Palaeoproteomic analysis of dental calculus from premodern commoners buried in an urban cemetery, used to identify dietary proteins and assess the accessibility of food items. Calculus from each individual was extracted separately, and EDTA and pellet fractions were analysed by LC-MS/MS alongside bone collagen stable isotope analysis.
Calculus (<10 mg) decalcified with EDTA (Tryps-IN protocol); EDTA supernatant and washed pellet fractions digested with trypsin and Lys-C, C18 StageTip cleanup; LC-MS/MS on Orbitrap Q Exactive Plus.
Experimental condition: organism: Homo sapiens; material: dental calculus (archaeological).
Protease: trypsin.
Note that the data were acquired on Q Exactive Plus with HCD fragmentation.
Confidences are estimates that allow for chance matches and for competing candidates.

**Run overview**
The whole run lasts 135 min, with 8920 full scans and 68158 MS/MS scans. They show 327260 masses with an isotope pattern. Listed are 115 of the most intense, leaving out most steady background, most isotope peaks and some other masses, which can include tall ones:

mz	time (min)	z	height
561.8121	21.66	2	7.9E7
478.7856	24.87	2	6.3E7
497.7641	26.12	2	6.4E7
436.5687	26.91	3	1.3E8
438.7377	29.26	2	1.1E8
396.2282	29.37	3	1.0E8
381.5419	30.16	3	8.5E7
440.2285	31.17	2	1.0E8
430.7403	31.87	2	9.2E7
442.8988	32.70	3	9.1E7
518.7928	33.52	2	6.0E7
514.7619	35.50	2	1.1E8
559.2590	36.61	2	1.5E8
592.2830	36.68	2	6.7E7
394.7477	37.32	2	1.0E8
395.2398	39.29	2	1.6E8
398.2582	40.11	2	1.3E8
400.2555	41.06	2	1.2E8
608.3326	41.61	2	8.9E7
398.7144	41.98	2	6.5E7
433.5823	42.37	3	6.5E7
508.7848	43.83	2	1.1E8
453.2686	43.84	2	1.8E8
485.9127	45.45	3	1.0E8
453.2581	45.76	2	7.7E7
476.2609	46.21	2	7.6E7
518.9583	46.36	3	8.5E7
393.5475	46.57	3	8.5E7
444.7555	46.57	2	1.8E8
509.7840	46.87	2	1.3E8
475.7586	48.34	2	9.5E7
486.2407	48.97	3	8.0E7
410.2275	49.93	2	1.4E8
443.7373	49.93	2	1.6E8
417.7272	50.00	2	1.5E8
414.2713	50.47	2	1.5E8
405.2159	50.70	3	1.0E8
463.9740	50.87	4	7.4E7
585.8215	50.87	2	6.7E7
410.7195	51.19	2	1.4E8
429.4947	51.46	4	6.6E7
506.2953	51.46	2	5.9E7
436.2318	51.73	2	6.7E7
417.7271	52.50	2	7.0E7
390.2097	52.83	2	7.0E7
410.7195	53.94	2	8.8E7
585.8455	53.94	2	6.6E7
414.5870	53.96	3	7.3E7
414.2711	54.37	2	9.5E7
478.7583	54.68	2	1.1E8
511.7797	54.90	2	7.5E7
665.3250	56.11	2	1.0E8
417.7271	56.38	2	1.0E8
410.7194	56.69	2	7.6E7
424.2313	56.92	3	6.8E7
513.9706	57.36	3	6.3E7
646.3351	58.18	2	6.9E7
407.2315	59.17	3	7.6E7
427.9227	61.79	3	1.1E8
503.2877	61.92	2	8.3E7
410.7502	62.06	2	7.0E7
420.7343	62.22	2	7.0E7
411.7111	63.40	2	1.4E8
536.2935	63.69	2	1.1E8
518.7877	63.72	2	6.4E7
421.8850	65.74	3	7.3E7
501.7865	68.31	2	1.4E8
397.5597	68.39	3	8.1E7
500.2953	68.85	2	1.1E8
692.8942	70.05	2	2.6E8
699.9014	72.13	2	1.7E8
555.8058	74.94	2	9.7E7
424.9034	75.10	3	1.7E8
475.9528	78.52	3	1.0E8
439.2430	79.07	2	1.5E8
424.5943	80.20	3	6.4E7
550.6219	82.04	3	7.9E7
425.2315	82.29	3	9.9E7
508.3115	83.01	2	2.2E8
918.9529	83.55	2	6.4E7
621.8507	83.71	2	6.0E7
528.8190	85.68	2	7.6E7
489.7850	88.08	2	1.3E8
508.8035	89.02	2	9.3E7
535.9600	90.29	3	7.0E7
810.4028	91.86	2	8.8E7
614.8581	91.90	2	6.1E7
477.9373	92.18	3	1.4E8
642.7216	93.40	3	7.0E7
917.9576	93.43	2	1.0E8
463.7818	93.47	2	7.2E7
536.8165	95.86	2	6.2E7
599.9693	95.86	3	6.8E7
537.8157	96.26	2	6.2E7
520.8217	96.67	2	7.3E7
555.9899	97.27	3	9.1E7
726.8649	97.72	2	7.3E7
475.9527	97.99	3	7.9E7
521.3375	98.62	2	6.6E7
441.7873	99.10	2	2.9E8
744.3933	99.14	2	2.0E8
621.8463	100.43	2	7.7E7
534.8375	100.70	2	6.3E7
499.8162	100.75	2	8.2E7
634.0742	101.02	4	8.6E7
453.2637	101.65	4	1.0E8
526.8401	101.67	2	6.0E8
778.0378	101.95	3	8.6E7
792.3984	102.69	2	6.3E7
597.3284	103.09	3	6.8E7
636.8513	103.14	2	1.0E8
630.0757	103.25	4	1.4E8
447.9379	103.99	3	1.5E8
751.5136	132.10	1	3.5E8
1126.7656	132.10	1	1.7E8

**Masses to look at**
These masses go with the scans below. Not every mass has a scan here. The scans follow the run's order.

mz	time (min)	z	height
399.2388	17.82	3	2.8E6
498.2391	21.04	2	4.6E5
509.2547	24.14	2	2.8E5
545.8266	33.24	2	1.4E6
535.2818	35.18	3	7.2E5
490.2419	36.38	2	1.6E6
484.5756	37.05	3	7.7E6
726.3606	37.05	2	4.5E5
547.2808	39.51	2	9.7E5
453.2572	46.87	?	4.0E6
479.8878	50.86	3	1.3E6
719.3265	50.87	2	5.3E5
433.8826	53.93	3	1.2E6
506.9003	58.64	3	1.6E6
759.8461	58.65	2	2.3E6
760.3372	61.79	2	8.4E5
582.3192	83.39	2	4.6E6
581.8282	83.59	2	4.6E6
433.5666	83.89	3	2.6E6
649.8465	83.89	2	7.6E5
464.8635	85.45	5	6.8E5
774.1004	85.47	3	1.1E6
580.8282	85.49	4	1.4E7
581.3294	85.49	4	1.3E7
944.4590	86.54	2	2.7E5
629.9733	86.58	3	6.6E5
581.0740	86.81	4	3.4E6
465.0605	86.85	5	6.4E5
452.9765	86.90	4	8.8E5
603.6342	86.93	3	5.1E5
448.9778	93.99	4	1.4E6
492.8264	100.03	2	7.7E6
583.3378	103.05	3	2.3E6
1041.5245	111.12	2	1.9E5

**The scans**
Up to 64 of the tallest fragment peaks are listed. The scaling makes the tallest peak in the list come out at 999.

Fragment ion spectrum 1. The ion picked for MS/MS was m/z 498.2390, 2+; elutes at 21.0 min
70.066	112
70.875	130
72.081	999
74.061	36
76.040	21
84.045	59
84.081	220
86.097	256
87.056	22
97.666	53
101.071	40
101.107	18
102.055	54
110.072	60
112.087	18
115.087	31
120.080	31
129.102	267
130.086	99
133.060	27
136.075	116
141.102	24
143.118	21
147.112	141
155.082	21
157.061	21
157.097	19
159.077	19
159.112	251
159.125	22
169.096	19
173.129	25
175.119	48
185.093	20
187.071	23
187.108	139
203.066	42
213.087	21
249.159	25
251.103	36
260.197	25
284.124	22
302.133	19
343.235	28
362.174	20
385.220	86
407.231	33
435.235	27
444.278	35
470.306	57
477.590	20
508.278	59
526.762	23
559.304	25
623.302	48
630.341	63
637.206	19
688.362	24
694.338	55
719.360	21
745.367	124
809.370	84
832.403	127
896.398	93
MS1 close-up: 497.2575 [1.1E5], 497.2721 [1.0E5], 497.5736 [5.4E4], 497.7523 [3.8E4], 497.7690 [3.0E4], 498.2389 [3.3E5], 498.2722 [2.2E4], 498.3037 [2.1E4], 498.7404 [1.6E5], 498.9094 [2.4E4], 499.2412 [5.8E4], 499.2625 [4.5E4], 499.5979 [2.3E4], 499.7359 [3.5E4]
Peptide candidates:
  VSDADTM[Oxidation]LK	99%
Interpreted peaks: {"y1": 147.11, "y2": 260.20, "y3": 407.23, "y4": 508.28, "y5": 623.30, "y6": 694.34, "y7": 809.37, "y8": 896.40, "b2": 187.11, "b3": 302.13, "y1-H2O": 129.10, "y1-NH3": 130.09, "y3-CH4SO": 343.24, "y4-CH4SO": 444.28, "y5-CH4SO": 559.30, "y6-CH4SO": 630.34, "y7-CH4SO": 745.37, "y8-CH4SO": 832.40, "b2-H2O": 169.10, "b3-H2O": 284.12, "a2": 159.11, "internal-DA-CO": 159.08, "internal-DA": 187.07, "internal-SD": 203.07, "internal-TM[Oxidation]L": 362.17, "V immonium": 72.08, "T immonium": 74.06, "K-NH3 immonium": 84.08, "L/I immonium": 86.10, "K immonium": 101.11}

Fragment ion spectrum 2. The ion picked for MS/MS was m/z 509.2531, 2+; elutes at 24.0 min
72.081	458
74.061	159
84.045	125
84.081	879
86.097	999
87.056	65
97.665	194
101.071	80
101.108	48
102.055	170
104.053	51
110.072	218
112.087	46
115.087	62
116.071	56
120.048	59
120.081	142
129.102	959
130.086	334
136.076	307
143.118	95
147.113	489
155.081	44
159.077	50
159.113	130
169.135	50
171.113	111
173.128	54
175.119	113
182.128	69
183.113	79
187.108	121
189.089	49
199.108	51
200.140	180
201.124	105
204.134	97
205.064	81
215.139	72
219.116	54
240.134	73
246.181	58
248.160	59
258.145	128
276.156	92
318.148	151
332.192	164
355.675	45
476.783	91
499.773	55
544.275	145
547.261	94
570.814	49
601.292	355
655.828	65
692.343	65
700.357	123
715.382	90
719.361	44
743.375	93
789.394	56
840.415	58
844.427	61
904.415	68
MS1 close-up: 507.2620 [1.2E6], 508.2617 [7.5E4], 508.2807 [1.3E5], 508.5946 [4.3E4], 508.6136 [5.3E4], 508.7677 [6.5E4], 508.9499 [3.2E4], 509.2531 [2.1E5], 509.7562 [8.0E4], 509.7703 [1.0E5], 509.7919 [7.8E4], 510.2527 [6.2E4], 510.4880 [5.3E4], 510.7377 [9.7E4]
Peptide candidates:
  IGM[Oxidation]VGPN[Deamidated]GAGK	98%
Interpreted peaks: {"y1": 147.11, "y2": 204.13, "y4": 332.19, "y6": 544.28, "y7": 601.29, "y8": 700.36, "y10": 904.42, "b2": 171.11, "b3": 318.15, "y1-H2O": 129.10, "y1-NH3": 130.09, "y2-NH3": 187.11, "y3-NH3": 258.15, "y10-CH4SO": 840.42, "a2": 143.12, "V immonium": 72.08, "K-NH3 immonium": 84.08, "L/I immonium": 86.10, "K immonium": 101.11, "M immonium": 104.05}

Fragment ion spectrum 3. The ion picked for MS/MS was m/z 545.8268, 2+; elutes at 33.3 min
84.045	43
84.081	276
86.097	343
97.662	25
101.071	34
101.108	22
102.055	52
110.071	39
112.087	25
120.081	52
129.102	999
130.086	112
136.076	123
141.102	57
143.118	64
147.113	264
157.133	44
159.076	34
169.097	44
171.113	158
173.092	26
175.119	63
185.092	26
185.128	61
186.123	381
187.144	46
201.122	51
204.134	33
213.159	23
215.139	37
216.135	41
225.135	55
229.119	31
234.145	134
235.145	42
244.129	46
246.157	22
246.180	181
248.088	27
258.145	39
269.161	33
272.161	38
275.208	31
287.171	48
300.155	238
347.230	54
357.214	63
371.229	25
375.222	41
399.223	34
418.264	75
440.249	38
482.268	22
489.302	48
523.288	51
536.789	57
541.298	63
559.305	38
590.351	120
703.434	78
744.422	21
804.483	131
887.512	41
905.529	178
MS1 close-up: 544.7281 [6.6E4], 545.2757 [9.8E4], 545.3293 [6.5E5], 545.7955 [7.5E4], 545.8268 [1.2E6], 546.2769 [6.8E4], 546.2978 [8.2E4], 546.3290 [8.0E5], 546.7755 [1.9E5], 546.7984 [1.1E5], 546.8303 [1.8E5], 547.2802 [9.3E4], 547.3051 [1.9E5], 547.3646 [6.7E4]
Peptide candidates:
  GKTTLTAAISK	99%
Interpreted peaks: {"y1": 147.11, "y2": 234.15, "y3": 347.23, "y4": 418.26, "y5": 489.30, "y6": 590.35, "y7": 703.43, "y8": 804.48, "y9": 905.53, "b2": 186.12, "b3": 287.17, "b8": 744.42, "y1-H2O": 129.10, "y1-NH3": 130.09, "y2-H2O": 216.14, "y9-H2O": 887.51, "b2-NH3": 169.10, "b3-H2O": 269.16, "internal-TAA": 244.13, "internal-AIS": 272.16, "internal-LTAA": 357.21, "K-NH3 immonium": 84.08, "L/I immonium": 86.10, "K immonium": 101.11}

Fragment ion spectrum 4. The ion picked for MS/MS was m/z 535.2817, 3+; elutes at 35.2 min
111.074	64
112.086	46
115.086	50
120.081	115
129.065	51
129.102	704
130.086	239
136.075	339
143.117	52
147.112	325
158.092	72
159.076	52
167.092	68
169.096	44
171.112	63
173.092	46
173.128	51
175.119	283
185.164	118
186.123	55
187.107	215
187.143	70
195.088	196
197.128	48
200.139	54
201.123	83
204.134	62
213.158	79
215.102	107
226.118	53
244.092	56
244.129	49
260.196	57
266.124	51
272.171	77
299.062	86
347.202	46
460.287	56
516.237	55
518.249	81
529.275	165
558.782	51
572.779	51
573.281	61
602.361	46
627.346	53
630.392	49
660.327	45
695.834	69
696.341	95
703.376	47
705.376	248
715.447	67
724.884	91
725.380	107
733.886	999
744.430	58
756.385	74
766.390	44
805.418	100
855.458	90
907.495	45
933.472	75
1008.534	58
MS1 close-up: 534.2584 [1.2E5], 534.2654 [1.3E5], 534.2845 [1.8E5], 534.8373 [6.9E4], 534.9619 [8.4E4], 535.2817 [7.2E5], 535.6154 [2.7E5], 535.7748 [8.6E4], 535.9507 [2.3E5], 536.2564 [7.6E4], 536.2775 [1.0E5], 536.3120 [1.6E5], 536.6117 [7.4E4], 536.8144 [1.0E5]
Peptide candidates:
  HGSSARTYNGLITAR	99%
Interpreted peaks: {"y1": 175.12, "y3": 347.20, "y4": 460.29, "y6": 630.39, "y7": 744.43, "y8": 907.50, "y9": 1008.53, "y13++": 705.38, "y14++": 733.89, "b2": 195.09, "b10++": 516.24, "b11++": 572.78, "y1-NH3": 158.09, "y14-H2O++": 724.88, "y14-NH3++": 725.38, "a2": 167.09, "prec-H2O+++": 529.28, "internal-GL-CO": 143.12, "internal-SA": 159.08, "internal-GL": 171.11, "internal-TA": 173.09, "R-NH3 immonium": 112.09, "Y immonium": 136.08, "b11++ iso1": 573.28}

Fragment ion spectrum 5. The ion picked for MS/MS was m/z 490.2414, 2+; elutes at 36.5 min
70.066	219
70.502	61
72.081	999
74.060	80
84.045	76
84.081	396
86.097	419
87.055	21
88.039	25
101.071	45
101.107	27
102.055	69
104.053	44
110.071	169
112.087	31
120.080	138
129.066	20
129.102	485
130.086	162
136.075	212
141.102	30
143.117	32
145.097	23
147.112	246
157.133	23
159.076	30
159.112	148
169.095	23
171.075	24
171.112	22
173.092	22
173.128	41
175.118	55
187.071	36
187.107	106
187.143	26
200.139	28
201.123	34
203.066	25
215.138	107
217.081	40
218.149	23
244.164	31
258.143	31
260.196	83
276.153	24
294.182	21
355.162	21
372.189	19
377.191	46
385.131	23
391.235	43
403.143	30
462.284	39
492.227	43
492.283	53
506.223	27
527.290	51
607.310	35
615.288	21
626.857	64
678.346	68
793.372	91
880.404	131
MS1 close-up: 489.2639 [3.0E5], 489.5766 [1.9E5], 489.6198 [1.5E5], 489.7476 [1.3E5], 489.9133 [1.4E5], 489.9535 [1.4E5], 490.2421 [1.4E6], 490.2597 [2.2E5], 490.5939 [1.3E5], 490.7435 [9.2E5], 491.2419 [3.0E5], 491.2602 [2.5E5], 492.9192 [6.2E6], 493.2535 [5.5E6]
Compared with scan 1, the neutral mass is about 16.00 Da lighter. The peaks in common include that scan's b2, y1 and y2. Shifted by that mass: that scan's y3 to 391.24, y4 to 492.28, y5 to 607.31, y6 to 678.35, y7 to 793.37.
Peptide candidates:
  VSDADTMLK	99%
Interpreted peaks: {"y1": 147.11, "y2": 260.20, "y3": 391.24, "y4": 492.28, "y5": 607.31, "y6": 678.35, "y7": 793.37, "y8": 880.40, "b2": 187.11, "y1-H2O": 129.10, "y1-NH3": 130.09, "b2-H2O": 169.10, "b4-H2O": 355.16, "a2": 159.11, "internal-DA-CO": 159.08, "internal-DA": 187.07, "internal-SD": 203.07, "internal-DT": 217.08, "internal-DADT": 403.14, "V immonium": 72.08, "T immonium": 74.06, "K-NH3 immonium": 84.08, "L/I immonium": 86.10, "D immonium": 88.04, "K immonium": 101.11, "M immonium": 104.05}

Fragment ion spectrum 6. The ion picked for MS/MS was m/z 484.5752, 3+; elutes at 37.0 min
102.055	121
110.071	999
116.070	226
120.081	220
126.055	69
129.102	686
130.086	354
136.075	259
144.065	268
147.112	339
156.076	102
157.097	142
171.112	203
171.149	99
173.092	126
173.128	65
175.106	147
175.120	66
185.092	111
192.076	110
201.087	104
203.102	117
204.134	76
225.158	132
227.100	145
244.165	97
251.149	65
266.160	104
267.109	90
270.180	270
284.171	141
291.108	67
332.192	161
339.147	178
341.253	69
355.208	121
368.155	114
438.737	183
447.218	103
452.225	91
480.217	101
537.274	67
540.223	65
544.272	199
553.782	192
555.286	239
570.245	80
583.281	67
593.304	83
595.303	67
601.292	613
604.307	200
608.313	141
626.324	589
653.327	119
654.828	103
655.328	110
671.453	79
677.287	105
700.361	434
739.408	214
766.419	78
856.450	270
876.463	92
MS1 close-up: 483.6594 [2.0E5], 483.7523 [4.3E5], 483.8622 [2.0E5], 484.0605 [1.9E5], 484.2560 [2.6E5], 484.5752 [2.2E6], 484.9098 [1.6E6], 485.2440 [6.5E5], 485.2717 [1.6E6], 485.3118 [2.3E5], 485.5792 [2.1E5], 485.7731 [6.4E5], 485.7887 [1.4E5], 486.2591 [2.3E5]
Peptide candidates:
  [Acetyl]-TTTTEHIAAEAHK	99%
Interpreted peaks: {"y1": 147.11, "y2": 284.17, "y3": 355.21, "y5": 555.29, "y6": 626.32, "y7": 739.41, "y8": 876.46, "y8++": 438.74, "y10++": 553.78, "y11++": 604.31, "y12++": 654.83, "b1": 144.07, "y1-H2O": 129.10, "y1-NH3": 130.09, "y2-H2O": 266.16, "y5-H2O": 537.27, "y6-H2O": 608.31, "y11-H2O++": 595.30, "b2-H2O": 227.10, "a1": 116.07, "internal-AE-CO": 173.09, "internal-TT-CO": 175.11, "internal-TT-H2O": 185.09, "internal-AE": 201.09, "internal-TT": 203.10, "internal-HI": 251.15, "internal-EH": 267.11, "internal-TEH": 368.16, "E immonium": 102.06, "H immonium": 110.07, "y12++ iso1": 655.33}

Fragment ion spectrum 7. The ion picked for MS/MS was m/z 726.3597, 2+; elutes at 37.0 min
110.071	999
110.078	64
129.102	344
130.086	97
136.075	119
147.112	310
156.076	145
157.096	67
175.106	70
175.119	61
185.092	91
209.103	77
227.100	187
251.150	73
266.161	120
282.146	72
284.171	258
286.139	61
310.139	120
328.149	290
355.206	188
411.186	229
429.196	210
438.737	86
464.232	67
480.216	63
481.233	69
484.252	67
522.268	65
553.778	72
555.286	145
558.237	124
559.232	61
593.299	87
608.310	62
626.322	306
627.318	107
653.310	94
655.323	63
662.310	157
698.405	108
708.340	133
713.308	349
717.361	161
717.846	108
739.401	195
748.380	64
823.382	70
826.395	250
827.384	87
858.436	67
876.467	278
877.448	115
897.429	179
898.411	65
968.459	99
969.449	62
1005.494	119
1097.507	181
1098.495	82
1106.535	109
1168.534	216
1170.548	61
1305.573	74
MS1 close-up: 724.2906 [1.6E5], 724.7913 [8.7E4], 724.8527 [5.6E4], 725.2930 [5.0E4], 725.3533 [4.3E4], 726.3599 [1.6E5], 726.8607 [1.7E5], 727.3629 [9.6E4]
The same neutral mass as scan 6, at another charge and at about the same time. Shared peaks include scan 6's y2, y3, y5, y6, y7, y8, y8++ and y10++.
Peptide candidates:
  [Acetyl]-TTTTEHIAAEAHK	99%
Interpreted peaks: {"y1": 147.11, "y2": 284.17, "y3": 355.21, "y4": 484.25, "y5": 555.29, "y6": 626.32, "y7": 739.40, "y8": 876.47, "y8++": 438.74, "y9": 1005.49, "y10++": 553.78, "b6": 713.31, "b7": 826.40, "b8": 897.43, "b9": 968.46, "b10": 1097.51, "b11": 1168.53, "b12++": 653.31, "y1-H2O": 129.10, "y1-NH3": 130.09, "y2-H2O": 266.16, "y6-H2O": 608.31, "b2-H2O": 227.10, "b3-H2O": 328.15, "b4-H2O": 429.20, "b5-H2O": 558.24, "prec-H2O++": 717.36, "prec-NH3++": 717.85, "internal-AH": 209.10, "internal-HI": 251.15, "H immonium": 110.07}

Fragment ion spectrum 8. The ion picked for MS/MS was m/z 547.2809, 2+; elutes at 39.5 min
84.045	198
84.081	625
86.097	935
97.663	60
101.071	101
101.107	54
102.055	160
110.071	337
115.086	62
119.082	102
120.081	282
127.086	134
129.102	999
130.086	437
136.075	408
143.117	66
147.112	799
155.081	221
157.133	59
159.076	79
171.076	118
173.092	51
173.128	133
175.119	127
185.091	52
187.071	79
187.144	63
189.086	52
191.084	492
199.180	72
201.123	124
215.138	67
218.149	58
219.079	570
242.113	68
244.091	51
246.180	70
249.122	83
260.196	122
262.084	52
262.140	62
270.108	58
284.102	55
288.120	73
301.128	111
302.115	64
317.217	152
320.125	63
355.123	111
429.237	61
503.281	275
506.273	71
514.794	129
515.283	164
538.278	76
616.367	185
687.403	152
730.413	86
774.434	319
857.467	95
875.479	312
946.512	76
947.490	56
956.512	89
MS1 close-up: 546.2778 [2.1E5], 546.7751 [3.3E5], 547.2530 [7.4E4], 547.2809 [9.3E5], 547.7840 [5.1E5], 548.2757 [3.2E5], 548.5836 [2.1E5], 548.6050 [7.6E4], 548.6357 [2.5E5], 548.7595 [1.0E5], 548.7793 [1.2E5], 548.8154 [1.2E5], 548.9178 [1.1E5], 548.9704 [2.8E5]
Peptide candidates:
  M[Oxidation]ATSAIGEGLK	99%
Interpreted peaks: {"y1": 147.11, "y2": 260.20, "y3": 317.22, "y5": 503.28, "y6": 616.37, "y7": 687.40, "y8": 774.43, "y9": 875.48, "y10": 946.51, "b2": 219.08, "b3": 320.13, "y1-H2O": 129.10, "y1-NH3": 130.09, "y4-NH3": 429.24, "y9-H2O": 857.47, "b2-CH4SO": 155.08, "b3-H2O": 302.12, "a2": 191.08, "prec-CH4SO++": 515.28, "prec-H2O++": 538.28, "internal-SA": 159.08, "internal-TS-H2O": 171.08, "internal-AT": 173.09, "internal-GE": 187.07, "internal-TS": 189.09, "internal-GEG": 244.09, "E-H2O immonium": 84.05, "K-NH3 immonium": 84.08, "L/I immonium": 86.10, "K immonium": 101.11, "E immonium": 102.06}

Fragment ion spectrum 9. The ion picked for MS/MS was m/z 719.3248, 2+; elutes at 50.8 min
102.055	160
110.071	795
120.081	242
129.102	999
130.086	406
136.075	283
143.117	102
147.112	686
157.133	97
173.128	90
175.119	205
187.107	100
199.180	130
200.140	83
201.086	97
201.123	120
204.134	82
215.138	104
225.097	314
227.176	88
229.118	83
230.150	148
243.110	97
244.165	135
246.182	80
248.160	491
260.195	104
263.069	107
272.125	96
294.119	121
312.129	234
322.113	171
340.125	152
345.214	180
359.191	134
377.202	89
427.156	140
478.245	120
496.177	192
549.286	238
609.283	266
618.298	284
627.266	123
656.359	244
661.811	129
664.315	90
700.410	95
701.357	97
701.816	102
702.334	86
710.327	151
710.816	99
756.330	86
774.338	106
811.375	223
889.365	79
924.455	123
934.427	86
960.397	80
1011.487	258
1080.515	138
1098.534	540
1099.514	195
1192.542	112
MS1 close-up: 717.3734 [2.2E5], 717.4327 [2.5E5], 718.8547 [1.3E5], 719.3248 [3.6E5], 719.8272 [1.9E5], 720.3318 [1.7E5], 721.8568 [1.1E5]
Peptide candidates:
  DSHSSIFDATETK	99%
Interpreted peaks: {"y1": 147.11, "y2": 248.16, "y3": 377.20, "y4": 478.25, "y5": 549.29, "y6": 664.32, "y7": 811.38, "y8": 924.46, "y9": 1011.49, "y10": 1098.53, "y11++": 618.30, "y12++": 661.81, "b3": 340.13, "b4": 427.16, "b6": 627.27, "b7": 774.34, "b8": 889.37, "b9": 960.40, "y1-H2O": 129.10, "y1-NH3": 130.09, "y2-H2O": 230.15, "y3-H2O": 359.19, "y10-H2O": 1080.52, "y11-H2O++": 609.28, "b3-H2O": 322.11, "b5-H2O": 496.18, "b7-H2O": 756.33, "a3": 312.13, "prec-H2O++": 710.33, "prec-NH3++": 710.82, "internal-SI-CO": 173.13, "internal-SI": 201.12, "internal-SH": 225.10, "E immonium": 102.06, "H immonium": 110.07, "F immonium": 120.08}

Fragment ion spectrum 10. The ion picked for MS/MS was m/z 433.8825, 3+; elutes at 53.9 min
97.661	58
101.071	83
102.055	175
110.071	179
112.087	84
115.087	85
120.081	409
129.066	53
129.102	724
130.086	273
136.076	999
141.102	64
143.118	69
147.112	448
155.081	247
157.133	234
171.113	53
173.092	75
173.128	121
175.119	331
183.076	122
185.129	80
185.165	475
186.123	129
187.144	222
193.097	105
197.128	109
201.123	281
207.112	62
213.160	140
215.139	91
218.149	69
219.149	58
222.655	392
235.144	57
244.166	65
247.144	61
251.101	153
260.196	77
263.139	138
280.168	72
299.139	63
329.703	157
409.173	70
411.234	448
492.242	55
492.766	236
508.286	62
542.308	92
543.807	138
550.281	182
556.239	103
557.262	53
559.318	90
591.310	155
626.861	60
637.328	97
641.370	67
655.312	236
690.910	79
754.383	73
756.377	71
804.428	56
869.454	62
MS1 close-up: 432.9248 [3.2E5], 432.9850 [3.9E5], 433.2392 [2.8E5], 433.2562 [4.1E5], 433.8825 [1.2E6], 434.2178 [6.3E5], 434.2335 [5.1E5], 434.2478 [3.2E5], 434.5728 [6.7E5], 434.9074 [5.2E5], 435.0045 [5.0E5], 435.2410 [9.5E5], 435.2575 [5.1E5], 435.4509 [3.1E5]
Peptide candidates:
  EADYYVDLRR	99%
Interpreted peaks: {"y1": 175.12, "y3++": 222.66, "y4++": 280.17, "y5++": 329.70, "y6++": 411.23, "y7++": 492.77, "y8++": 550.28, "y4-NH3": 542.31, "y5-NH3": 641.37, "y6-NH3": 804.43, "b2-H2O": 183.08, "a1": 102.06, "a2": 173.09, "R-NH3 immonium": 112.09, "Y immonium": 136.08}

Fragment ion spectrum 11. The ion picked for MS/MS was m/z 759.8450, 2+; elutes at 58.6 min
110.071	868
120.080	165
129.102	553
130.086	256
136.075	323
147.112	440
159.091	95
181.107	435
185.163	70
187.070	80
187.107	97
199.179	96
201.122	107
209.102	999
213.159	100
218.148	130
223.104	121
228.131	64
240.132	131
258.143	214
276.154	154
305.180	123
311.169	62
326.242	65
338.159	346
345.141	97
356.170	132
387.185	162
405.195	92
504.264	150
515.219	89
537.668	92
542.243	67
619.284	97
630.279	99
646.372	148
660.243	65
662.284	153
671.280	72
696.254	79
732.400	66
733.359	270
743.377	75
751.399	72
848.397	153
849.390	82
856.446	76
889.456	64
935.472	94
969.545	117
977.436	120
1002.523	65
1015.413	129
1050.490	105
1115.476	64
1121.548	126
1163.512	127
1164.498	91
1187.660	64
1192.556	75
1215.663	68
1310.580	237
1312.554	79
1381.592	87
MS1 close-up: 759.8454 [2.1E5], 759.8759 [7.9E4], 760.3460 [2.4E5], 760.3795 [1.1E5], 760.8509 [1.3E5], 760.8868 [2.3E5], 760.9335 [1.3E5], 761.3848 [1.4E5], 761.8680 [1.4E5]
Peptide candidates:
  HAFWETQDVEEK	99%
Interpreted peaks: {"y1": 147.11, "y2": 276.15, "y3": 405.20, "y4": 504.26, "y5": 619.28, "y7": 848.40, "y8": 977.44, "y9": 1163.51, "y10": 1310.58, "y11": 1381.59, "b2": 209.10, "b3": 356.17, "b4": 542.24, "b5": 671.28, "b8": 1015.41, "y1-H2O": 129.10, "y1-NH3": 130.09, "y2-H2O": 258.14, "y3-H2O": 387.19, "b3-H2O": 338.16, "a2": 181.11, "internal-TQD": 345.14, "H immonium": 110.07, "F immonium": 120.08, "W immonium": 159.09}

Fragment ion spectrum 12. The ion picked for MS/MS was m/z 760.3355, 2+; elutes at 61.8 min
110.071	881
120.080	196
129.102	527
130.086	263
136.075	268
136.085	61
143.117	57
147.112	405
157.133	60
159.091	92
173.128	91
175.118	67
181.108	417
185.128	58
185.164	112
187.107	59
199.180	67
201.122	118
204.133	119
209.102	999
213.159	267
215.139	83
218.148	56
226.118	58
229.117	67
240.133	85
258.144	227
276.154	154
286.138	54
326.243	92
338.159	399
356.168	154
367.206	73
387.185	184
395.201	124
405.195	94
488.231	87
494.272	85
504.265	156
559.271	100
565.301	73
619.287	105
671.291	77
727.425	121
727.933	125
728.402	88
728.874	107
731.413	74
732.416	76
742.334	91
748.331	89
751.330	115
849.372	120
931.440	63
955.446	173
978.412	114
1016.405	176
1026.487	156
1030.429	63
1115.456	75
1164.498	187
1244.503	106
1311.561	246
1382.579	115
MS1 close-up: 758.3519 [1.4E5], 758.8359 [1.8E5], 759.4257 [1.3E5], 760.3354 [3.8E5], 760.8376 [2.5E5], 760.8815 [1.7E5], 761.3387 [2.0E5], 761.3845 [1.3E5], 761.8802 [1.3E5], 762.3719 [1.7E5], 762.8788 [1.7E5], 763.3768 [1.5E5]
Relative to scan 11, the neutral mass is about 0.98 Da heavier. Recurring here: that scan's b2, b3, b5, y1, y2, y3, y4 and y5. Shifted by that mass: that scan's b8 to 1016.41, y7 to 849.37, y8 to 978.41, y9 to 1164.50, y10 to 1311.56.
Peptide candidates:
  HAFWETQ[Deamidated]DVEEK	99%
Interpreted peaks: {"y1": 147.11, "y2": 276.15, "y3": 405.20, "y4": 504.27, "y5": 619.29, "y6": 748.33, "y7": 849.37, "y8": 978.41, "y9": 1164.50, "y10": 1311.56, "y11": 1382.58, "b2": 209.10, "b3": 356.17, "b5": 671.29, "b8": 1016.41, "b9": 1115.46, "b10": 1244.50, "y1-H2O": 129.10, "y1-NH3": 130.09, "y2-H2O": 258.14, "y3-H2O": 387.19, "b3-H2O": 338.16, "a2": 181.11, "prec-H2O++": 751.33, "internal-VE-CO": 201.12, "internal-VE": 229.12, "H immonium": 110.07, "F immonium": 120.08, "W immonium": 159.09}

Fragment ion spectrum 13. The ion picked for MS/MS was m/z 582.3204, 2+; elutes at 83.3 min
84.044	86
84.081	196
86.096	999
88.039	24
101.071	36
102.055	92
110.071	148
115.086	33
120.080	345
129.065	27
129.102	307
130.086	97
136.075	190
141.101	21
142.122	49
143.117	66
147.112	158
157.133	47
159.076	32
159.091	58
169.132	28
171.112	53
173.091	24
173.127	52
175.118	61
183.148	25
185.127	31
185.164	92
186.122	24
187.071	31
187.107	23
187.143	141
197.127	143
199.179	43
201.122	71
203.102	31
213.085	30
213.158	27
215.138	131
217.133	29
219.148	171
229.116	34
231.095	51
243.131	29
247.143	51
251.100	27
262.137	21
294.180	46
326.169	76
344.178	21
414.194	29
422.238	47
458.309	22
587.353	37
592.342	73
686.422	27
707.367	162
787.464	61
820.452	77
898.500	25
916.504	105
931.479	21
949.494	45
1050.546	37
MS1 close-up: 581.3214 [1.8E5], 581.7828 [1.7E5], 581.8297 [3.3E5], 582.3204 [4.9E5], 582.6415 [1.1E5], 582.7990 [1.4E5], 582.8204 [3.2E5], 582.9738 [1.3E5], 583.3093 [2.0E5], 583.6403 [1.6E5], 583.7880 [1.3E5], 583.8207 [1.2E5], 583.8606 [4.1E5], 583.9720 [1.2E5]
Peptide candidates:
  ITEIN[Deamidated]GLGAFK	99%
Interpreted peaks: {"y1": 147.11, "y2": 294.18, "y4": 422.24, "y6": 592.34, "y7": 707.37, "y8": 820.45, "y9": 949.49, "y10": 1050.55, "b2": 215.14, "b3": 344.18, "y1-H2O": 129.10, "y1-NH3": 130.09, "y9-H2O": 931.48, "b2-H2O": 197.13, "b3-H2O": 326.17, "a2": 187.14, "internal-GA-CO": 101.07, "internal-GA": 129.07, "internal-GL-CO": 143.12, "internal-GL": 171.11, "internal-IN[Deamidated]-CO": 201.12, "internal-TE-CO": 203.10, "internal-TE-H2O": 213.09, "internal-IN[Deamidated]": 229.12, "internal-TE": 231.10, "internal-EI": 243.13, "E-H2O immonium": 84.04, "K-NH3 immonium": 84.08, "L/I immonium": 86.10, "E immonium": 102.06, "F immonium": 120.08}

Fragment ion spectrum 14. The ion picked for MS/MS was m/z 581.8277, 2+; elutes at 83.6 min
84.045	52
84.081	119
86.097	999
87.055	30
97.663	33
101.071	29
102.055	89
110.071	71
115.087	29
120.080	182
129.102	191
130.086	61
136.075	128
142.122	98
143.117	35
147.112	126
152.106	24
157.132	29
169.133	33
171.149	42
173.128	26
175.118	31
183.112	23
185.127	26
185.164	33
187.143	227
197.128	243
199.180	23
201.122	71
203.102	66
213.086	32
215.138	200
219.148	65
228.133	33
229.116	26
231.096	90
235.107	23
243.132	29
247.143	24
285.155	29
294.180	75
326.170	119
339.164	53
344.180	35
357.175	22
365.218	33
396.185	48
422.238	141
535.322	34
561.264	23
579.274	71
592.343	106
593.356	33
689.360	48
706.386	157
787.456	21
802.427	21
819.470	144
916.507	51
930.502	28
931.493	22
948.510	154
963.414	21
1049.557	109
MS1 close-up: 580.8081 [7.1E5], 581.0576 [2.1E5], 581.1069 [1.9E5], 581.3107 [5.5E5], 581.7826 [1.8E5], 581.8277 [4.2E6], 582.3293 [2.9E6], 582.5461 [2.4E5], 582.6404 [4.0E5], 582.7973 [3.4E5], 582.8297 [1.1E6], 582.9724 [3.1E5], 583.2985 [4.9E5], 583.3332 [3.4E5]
Against scan 13, the neutral mass is about 0.99 Da lighter. Recurring here: scan 13's b2, b3, y1, y2, y4 and y6. Shifted by that mass: scan 13's y7 to 706.39, y8 to 819.47, y9 to 948.51, y10 to 1049.56.
Peptide candidates:
  ITEINGLGAFK	99%
Interpreted peaks: {"y1": 147.11, "y2": 294.18, "y3": 365.22, "y4": 422.24, "y5": 535.32, "y6": 592.34, "y7": 706.39, "y8": 819.47, "y9": 948.51, "y10": 1049.56, "b2": 215.14, "b3": 344.18, "y1-H2O": 129.10, "y1-NH3": 130.09, "y7-NH3": 689.36, "y9-H2O": 930.50, "y9-NH3": 931.49, "b2-H2O": 197.13, "b3-H2O": 326.17, "a2": 187.14, "internal-TE-CO": 203.10, "internal-TE-H2O": 213.09, "internal-IN": 228.13, "internal-TE": 231.10, "internal-EI": 243.13, "internal-ING": 285.16, "internal-EIN-H2O": 339.16, "internal-EIN": 357.18, "E-H2O immonium": 84.05, "K-NH3 immonium": 84.08, "L/I immonium": 86.10, "N immonium": 87.06, "E immonium": 102.06, "F immonium": 120.08}

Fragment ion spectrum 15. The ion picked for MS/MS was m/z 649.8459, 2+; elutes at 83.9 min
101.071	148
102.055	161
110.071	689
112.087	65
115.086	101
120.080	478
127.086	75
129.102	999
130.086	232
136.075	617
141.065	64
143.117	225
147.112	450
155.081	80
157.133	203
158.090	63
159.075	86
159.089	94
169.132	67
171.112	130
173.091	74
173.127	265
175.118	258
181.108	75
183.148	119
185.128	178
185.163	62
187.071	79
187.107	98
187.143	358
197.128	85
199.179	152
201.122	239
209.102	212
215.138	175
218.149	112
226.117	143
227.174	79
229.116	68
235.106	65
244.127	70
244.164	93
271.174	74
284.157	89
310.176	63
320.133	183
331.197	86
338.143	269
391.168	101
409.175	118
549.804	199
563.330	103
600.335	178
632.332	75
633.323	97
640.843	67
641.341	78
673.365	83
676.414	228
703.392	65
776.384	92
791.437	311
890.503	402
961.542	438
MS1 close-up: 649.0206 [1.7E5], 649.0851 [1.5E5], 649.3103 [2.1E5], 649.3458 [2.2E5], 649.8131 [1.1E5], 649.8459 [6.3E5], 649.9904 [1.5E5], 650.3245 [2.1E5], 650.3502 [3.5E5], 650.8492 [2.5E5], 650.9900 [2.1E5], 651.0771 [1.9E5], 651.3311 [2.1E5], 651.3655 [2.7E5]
Peptide candidates:
  EAHAVDIALFGR	99%
Interpreted peaks: {"y1": 175.12, "y5": 563.33, "y6": 676.41, "y7": 791.44, "y8": 890.50, "y9": 961.54, "y10++": 549.80, "b3": 338.14, "b4": 409.18, "y1-NH3": 158.09, "b3-H2O": 320.13, "b4-H2O": 391.17, "a1": 102.06, "a2": 173.09, "prec-H2O++": 640.84, "H immonium": 110.07, "R-NH3 immonium": 112.09, "F immonium": 120.08, "prec-H2O++ iso1": 641.34}

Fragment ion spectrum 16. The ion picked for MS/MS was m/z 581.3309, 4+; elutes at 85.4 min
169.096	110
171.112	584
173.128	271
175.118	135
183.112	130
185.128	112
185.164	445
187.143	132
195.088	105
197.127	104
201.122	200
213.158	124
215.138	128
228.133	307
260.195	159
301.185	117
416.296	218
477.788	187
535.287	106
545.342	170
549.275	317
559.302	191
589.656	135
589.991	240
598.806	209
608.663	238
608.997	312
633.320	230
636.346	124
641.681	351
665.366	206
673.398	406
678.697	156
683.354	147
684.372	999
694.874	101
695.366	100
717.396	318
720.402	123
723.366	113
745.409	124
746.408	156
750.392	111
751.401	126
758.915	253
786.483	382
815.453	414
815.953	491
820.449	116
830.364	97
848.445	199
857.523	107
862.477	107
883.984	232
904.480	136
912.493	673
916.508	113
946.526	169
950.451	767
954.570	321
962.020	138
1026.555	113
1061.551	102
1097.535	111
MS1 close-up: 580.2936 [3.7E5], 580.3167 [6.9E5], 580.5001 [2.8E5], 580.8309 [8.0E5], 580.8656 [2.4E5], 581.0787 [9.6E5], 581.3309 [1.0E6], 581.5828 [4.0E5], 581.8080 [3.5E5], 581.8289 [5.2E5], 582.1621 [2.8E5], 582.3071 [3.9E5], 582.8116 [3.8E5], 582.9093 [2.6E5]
Peptide candidates:
  GLVGAVGHIERYNPALQELRK via the M+2 peak	99%
Interpreted peaks: {"y3": 416.30, "y4": 545.34, "y5": 673.40, "y6": 786.48, "y7": 857.52, "y8": 954.57, "y8++": 477.79, "y12++": 758.92, "y13++": 815.45, "y14++": 883.98, "y14+++": 589.66, "y15++": 912.49, "y15+++": 608.66, "y16++": 962.02, "y16+++": 641.68, "y17+++": 665.37, "y18+++": 684.37, "y19+++": 717.40, "b2": 171.11, "y12-NH3++": 750.39, "internal-PA": 169.10, "internal-AL": 185.13, "internal-LV-CO": 185.16, "internal-GH": 195.09, "internal-LV": 213.16, "internal-VGA": 228.13, "y14+++ iso1": 589.99, "y15+++ iso1": 609.00, "y13++ iso1": 815.95}

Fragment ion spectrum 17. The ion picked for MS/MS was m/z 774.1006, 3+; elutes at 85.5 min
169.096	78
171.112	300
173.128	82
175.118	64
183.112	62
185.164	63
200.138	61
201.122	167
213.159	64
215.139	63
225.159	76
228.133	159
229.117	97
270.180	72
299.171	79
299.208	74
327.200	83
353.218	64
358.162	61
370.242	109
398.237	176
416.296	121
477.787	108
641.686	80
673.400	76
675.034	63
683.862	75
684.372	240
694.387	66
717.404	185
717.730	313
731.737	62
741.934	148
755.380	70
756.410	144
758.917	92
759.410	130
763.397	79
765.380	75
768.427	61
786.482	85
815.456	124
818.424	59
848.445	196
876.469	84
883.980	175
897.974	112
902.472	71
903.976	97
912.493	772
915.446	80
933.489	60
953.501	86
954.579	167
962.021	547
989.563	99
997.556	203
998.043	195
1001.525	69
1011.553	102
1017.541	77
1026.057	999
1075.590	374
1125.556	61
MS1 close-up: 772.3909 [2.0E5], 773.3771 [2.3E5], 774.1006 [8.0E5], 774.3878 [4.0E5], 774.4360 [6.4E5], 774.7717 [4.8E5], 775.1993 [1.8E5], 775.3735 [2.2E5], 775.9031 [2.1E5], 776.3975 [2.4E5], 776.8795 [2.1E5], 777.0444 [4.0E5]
Peptide candidates:
  GLVGAVGHIERYNPALQELRK	99%
Interpreted peaks: {"y3": 416.30, "y5": 673.40, "y6": 786.48, "y8": 954.58, "y8++": 477.79, "y11++": 694.39, "y12++": 758.92, "y13++": 815.46, "y14++": 883.98, "y15++": 912.49, "y16++": 962.02, "y17++": 997.56, "y18++": 1026.06, "y18+++": 684.37, "y19++": 1075.59, "b2": 171.11, "b3": 270.18, "b4": 327.20, "b5": 398.24, "b13++": 683.86, "y3-NH3++": 200.14, "y15-NH3++": 903.98, "y16-NH3++": 953.50, "y18-NH3++": 1017.54, "a4": 299.21, "a5": 370.24, "prec-NH3+++": 768.43, "internal-PA": 169.10, "internal-LV-CO": 185.16, "internal-LV": 213.16, "internal-VGA": 228.13}

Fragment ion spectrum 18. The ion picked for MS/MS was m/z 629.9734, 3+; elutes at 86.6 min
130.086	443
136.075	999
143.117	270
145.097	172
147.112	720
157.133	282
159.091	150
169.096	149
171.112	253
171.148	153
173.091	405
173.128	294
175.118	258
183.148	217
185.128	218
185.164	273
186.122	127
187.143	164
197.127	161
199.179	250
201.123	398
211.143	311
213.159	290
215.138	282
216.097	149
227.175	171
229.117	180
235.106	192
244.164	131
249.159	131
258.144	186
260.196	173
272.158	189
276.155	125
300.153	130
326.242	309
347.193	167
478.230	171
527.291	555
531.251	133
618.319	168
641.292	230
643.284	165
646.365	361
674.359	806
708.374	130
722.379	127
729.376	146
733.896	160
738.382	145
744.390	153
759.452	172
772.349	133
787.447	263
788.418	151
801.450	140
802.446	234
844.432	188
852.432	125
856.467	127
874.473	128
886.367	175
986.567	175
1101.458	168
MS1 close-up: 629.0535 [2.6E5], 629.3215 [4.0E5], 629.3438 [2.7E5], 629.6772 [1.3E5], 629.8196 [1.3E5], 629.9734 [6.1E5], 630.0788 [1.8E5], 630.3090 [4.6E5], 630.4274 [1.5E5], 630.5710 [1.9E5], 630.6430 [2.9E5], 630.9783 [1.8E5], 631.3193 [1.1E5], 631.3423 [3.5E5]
Peptide candidates:
  RIEQFLSQNMYMAEK	99%
Interpreted peaks: {"y1": 147.11, "y2": 276.16, "y3": 347.19, "y4": 478.23, "y5": 641.29, "y7": 886.37, "y9": 1101.46, "b4": 527.29, "b5": 674.36, "b6": 787.45, "b7": 874.47, "y1-NH3": 130.09, "y2-H2O": 258.14, "b7-H2O": 856.47, "a5": 646.37, "a6": 759.45, "Y immonium": 136.08}

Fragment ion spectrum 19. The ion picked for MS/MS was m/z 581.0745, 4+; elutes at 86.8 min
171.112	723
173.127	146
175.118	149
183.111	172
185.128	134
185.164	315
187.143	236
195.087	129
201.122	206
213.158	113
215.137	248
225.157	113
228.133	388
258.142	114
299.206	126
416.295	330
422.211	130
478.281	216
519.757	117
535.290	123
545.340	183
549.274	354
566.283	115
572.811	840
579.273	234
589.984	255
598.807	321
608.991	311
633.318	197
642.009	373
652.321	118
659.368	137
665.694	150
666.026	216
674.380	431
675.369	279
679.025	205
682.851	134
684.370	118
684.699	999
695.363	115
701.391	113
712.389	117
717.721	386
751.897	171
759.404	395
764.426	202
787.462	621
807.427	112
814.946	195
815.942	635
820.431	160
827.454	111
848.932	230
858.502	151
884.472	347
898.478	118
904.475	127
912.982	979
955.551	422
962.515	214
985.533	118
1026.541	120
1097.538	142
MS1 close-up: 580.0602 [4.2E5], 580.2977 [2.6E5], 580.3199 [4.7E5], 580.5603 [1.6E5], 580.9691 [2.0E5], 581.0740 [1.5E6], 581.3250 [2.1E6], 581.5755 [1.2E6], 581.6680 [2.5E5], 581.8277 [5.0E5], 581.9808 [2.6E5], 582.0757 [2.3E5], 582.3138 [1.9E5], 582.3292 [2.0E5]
Relative to scan 17, the neutral mass is about 0.99 Da heavier. Shared peaks include scan 17's b2 and y3. Shifted by that mass, divided by the ion's charge: scan 17's y5 to 674.38, y6 to 787.46, y8 to 955.55, y8++ to 478.28, y12++ to 759.40.
Peptide candidates:
  GLVGAVGHIERYNPALQ[Deamidated]ELRK	99%
Interpreted peaks: {"y3": 416.30, "y4": 545.34, "y5": 674.38, "y6": 787.46, "y7": 858.50, "y8": 955.55, "y8++": 478.28, "y12++": 759.40, "y13++": 815.94, "y14++": 884.47, "y14+++": 589.98, "y15++": 912.98, "y15+++": 608.99, "y16++": 962.52, "y16+++": 642.01, "y17+++": 665.69, "y18++": 1026.54, "y18+++": 684.70, "y19+++": 717.72, "b2": 171.11, "y13-NH3++": 807.43, "y15-NH3++": 904.48, "internal-AL": 185.13, "internal-LV-CO": 185.16, "internal-GH": 195.09, "internal-LV": 213.16, "internal-VGA": 228.13, "y17+++ iso1": 666.03}

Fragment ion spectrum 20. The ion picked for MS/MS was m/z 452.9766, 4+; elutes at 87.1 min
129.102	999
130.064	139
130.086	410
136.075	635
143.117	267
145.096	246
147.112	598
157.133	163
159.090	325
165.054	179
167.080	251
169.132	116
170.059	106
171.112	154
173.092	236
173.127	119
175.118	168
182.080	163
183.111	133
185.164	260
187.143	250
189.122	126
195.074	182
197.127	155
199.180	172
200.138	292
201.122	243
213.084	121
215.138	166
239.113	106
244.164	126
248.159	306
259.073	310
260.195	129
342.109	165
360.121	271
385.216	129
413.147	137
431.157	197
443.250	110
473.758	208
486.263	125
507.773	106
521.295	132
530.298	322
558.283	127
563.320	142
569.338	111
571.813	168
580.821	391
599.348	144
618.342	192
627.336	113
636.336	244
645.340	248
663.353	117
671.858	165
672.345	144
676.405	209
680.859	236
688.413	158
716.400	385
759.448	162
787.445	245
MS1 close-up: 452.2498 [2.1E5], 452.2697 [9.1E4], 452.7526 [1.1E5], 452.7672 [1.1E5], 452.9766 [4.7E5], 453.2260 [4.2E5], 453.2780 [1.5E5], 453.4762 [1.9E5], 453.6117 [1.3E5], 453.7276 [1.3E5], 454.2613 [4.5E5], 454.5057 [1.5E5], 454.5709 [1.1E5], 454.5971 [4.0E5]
Peptide candidates:
  EM[Oxidation]TAAETLERYLHTK	99%
Interpreted peaks: {"y1": 147.11, "y2": 248.16, "y3": 385.22, "y7++": 473.76, "y8++": 530.30, "y9++": 580.82, "y10++": 645.34, "y11++": 680.86, "y1-H2O": 129.10, "y1-NH3": 130.09, "y8-H2O++": 521.30, "y9-H2O++": 571.81, "y10-H2O++": 636.34, "y11-H2O++": 671.86, "y11-NH3++": 672.35, "b2-CH4SO": 213.08, "b2-H2O": 259.07, "b3-H2O": 360.12, "b4-H2O": 431.16, "Y immonium": 136.08}

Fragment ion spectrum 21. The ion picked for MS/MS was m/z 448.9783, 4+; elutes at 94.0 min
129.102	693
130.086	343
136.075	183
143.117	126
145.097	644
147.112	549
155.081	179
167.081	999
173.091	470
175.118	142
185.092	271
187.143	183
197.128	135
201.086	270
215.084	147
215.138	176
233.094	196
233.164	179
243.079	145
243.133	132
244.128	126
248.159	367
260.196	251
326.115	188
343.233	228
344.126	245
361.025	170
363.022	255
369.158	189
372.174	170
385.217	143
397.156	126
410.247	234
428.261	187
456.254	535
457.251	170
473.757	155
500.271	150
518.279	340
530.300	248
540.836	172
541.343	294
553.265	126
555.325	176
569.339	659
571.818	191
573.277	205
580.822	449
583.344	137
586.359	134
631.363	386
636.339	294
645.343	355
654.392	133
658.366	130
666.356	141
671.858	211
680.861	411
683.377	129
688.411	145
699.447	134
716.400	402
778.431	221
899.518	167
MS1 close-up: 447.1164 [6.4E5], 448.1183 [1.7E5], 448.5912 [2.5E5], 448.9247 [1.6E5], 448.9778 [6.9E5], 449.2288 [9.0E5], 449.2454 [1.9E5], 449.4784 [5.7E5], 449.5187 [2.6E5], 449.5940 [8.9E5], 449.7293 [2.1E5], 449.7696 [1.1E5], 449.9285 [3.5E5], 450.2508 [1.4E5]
Against scan 20, this peptide measures about 15.99 Da lighter. Recurring here: scan 20's y1, y2, y3, y7++, y8++, y9++, y10++ and y11++.
Peptide candidates:
  EMTAAETLERYLHTK	99%
Interpreted peaks: {"y1": 147.11, "y2": 248.16, "y3": 385.22, "y7++": 473.76, "y8++": 530.30, "y9++": 580.82, "y10++": 645.34, "y11++": 680.86, "y1-H2O": 129.10, "y1-NH3": 130.09, "y9-H2O++": 571.82, "y10-H2O++": 636.34, "y11-H2O++": 671.86, "b2-H2O": 243.08, "b3-H2O": 344.13, "a2": 233.09, "internal-TAA": 244.13, "Y immonium": 136.08}

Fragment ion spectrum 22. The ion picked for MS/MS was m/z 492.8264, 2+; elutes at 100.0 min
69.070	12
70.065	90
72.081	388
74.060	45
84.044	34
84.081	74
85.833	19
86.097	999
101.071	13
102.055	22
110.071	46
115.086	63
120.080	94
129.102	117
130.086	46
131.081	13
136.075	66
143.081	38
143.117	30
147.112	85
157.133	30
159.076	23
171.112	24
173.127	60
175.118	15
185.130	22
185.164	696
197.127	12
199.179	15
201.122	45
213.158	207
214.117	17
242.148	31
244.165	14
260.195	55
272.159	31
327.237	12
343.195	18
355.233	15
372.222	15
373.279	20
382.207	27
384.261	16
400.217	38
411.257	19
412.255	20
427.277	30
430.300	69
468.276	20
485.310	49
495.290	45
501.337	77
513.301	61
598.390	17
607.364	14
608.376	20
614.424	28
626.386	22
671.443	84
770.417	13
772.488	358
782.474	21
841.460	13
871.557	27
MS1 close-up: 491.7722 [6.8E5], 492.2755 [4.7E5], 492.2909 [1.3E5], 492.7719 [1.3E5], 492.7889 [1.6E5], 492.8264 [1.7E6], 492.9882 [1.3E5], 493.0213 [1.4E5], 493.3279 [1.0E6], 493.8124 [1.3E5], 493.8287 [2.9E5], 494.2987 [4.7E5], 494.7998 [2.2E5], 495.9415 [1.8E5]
Peptide candidates:
  LVTGLAGLLK	99%
Interpreted peaks: {"y1": 147.11, "y2": 260.20, "y3": 373.28, "y4": 430.30, "y5": 501.34, "y6": 614.42, "y7": 671.44, "y8": 772.49, "y9": 871.56, "b2": 213.16, "y1-H2O": 129.10, "y1-NH3": 130.09, "y9-H2O++": 427.28, "a2": 185.16, "internal-TG-CO": 131.08, "internal-GL-CO": 143.12, "internal-TG": 159.08, "internal-GL": 171.11, "internal-VT-CO": 173.13, "internal-VT": 201.12, "internal-GLA": 242.15, "internal-TGL": 272.16, "internal-TGLA": 343.20, "internal-LAGL": 355.23, "V immonium": 72.08, "T immonium": 74.06, "K-NH3 immonium": 84.08, "L/I immonium": 86.10}

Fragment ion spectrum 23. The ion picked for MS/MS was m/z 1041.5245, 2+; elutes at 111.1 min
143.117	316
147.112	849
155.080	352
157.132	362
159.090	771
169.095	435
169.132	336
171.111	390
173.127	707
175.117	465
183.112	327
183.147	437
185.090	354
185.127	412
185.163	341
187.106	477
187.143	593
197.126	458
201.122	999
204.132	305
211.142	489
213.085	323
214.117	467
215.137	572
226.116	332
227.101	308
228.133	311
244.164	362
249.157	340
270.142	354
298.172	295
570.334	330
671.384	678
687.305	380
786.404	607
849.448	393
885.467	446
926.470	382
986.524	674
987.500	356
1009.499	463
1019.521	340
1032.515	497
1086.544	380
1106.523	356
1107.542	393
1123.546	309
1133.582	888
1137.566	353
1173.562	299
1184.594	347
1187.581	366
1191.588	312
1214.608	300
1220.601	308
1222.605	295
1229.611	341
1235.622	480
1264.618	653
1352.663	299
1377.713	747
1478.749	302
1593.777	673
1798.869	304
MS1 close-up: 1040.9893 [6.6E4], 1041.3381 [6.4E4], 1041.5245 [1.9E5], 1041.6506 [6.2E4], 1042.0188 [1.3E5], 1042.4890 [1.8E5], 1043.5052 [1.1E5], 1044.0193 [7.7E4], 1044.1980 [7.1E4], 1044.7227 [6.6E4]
Peptide candidates:
  AAAAGFDTLMFTVDTPVAGAR	99%
Interpreted peaks: {"y1": 175.12, "y6": 570.33, "y7": 671.38, "y8": 786.40, "y9": 885.47, "y10": 986.52, "y11": 1133.58, "y12": 1264.62, "y13": 1377.71, "y14": 1478.75, "y15": 1593.78, "b3": 214.12, "b8-H2O": 687.31, "prec-H2O++": 1032.52, "internal-VAG": 228.13, "internal-TPV": 298.17}

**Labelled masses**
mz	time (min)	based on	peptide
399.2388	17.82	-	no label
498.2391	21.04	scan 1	VSDADTM[Oxidation]LK
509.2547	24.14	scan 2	IGM[Oxidation]VGPN[Deamidated]GAGK
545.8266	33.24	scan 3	GKTTLTAAISK
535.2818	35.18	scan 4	HGSSARTYNGLITAR
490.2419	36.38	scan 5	VSDADTMLK
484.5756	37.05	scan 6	[Acetyl]-TTTTEHIAAEAHK
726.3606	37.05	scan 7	[Acetyl]-TTTTEHIAAEAHK
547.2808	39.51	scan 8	M[Oxidation]ATSAIGEGLK
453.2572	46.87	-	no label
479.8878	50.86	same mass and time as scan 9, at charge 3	DSHSSIFDATETK
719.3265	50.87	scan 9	DSHSSIFDATETK
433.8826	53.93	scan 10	EADYYVDLRR
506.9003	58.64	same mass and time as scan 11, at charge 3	HAFWETQDVEEK
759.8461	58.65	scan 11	HAFWETQDVEEK
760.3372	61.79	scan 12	HAFWETQ[Deamidated]DVEEK
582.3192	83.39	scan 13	ITEIN[Deamidated]GLGAFK
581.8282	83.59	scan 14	ITEINGLGAFK
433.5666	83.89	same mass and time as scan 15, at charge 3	EAHAVDIALFGR
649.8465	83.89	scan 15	EAHAVDIALFGR
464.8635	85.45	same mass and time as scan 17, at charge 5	GLVGAVGHIERYNPALQELRK
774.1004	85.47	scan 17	GLVGAVGHIERYNPALQELRK
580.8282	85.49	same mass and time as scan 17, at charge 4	GLVGAVGHIERYNPALQELRK
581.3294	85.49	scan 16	GLVGAVGHIERYNPALQELRK via the M+2 peak
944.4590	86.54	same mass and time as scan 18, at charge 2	RIEQFLSQNMYMAEK
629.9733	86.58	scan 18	RIEQFLSQNMYMAEK
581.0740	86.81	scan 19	GLVGAVGHIERYNPALQ[Deamidated]ELRK
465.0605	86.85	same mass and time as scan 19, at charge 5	GLVGAVGHIERYNPALQ[Deamidated]ELRK
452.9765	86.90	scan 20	EM[Oxidation]TAAETLERYLHTK
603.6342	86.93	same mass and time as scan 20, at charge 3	EM[Oxidation]TAAETLERYLHTK
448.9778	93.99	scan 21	EMTAAETLERYLHTK
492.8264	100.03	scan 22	LVTGLAGLLK
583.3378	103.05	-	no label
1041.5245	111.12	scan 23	AAAAGFDTLMFTVDTPVAGAR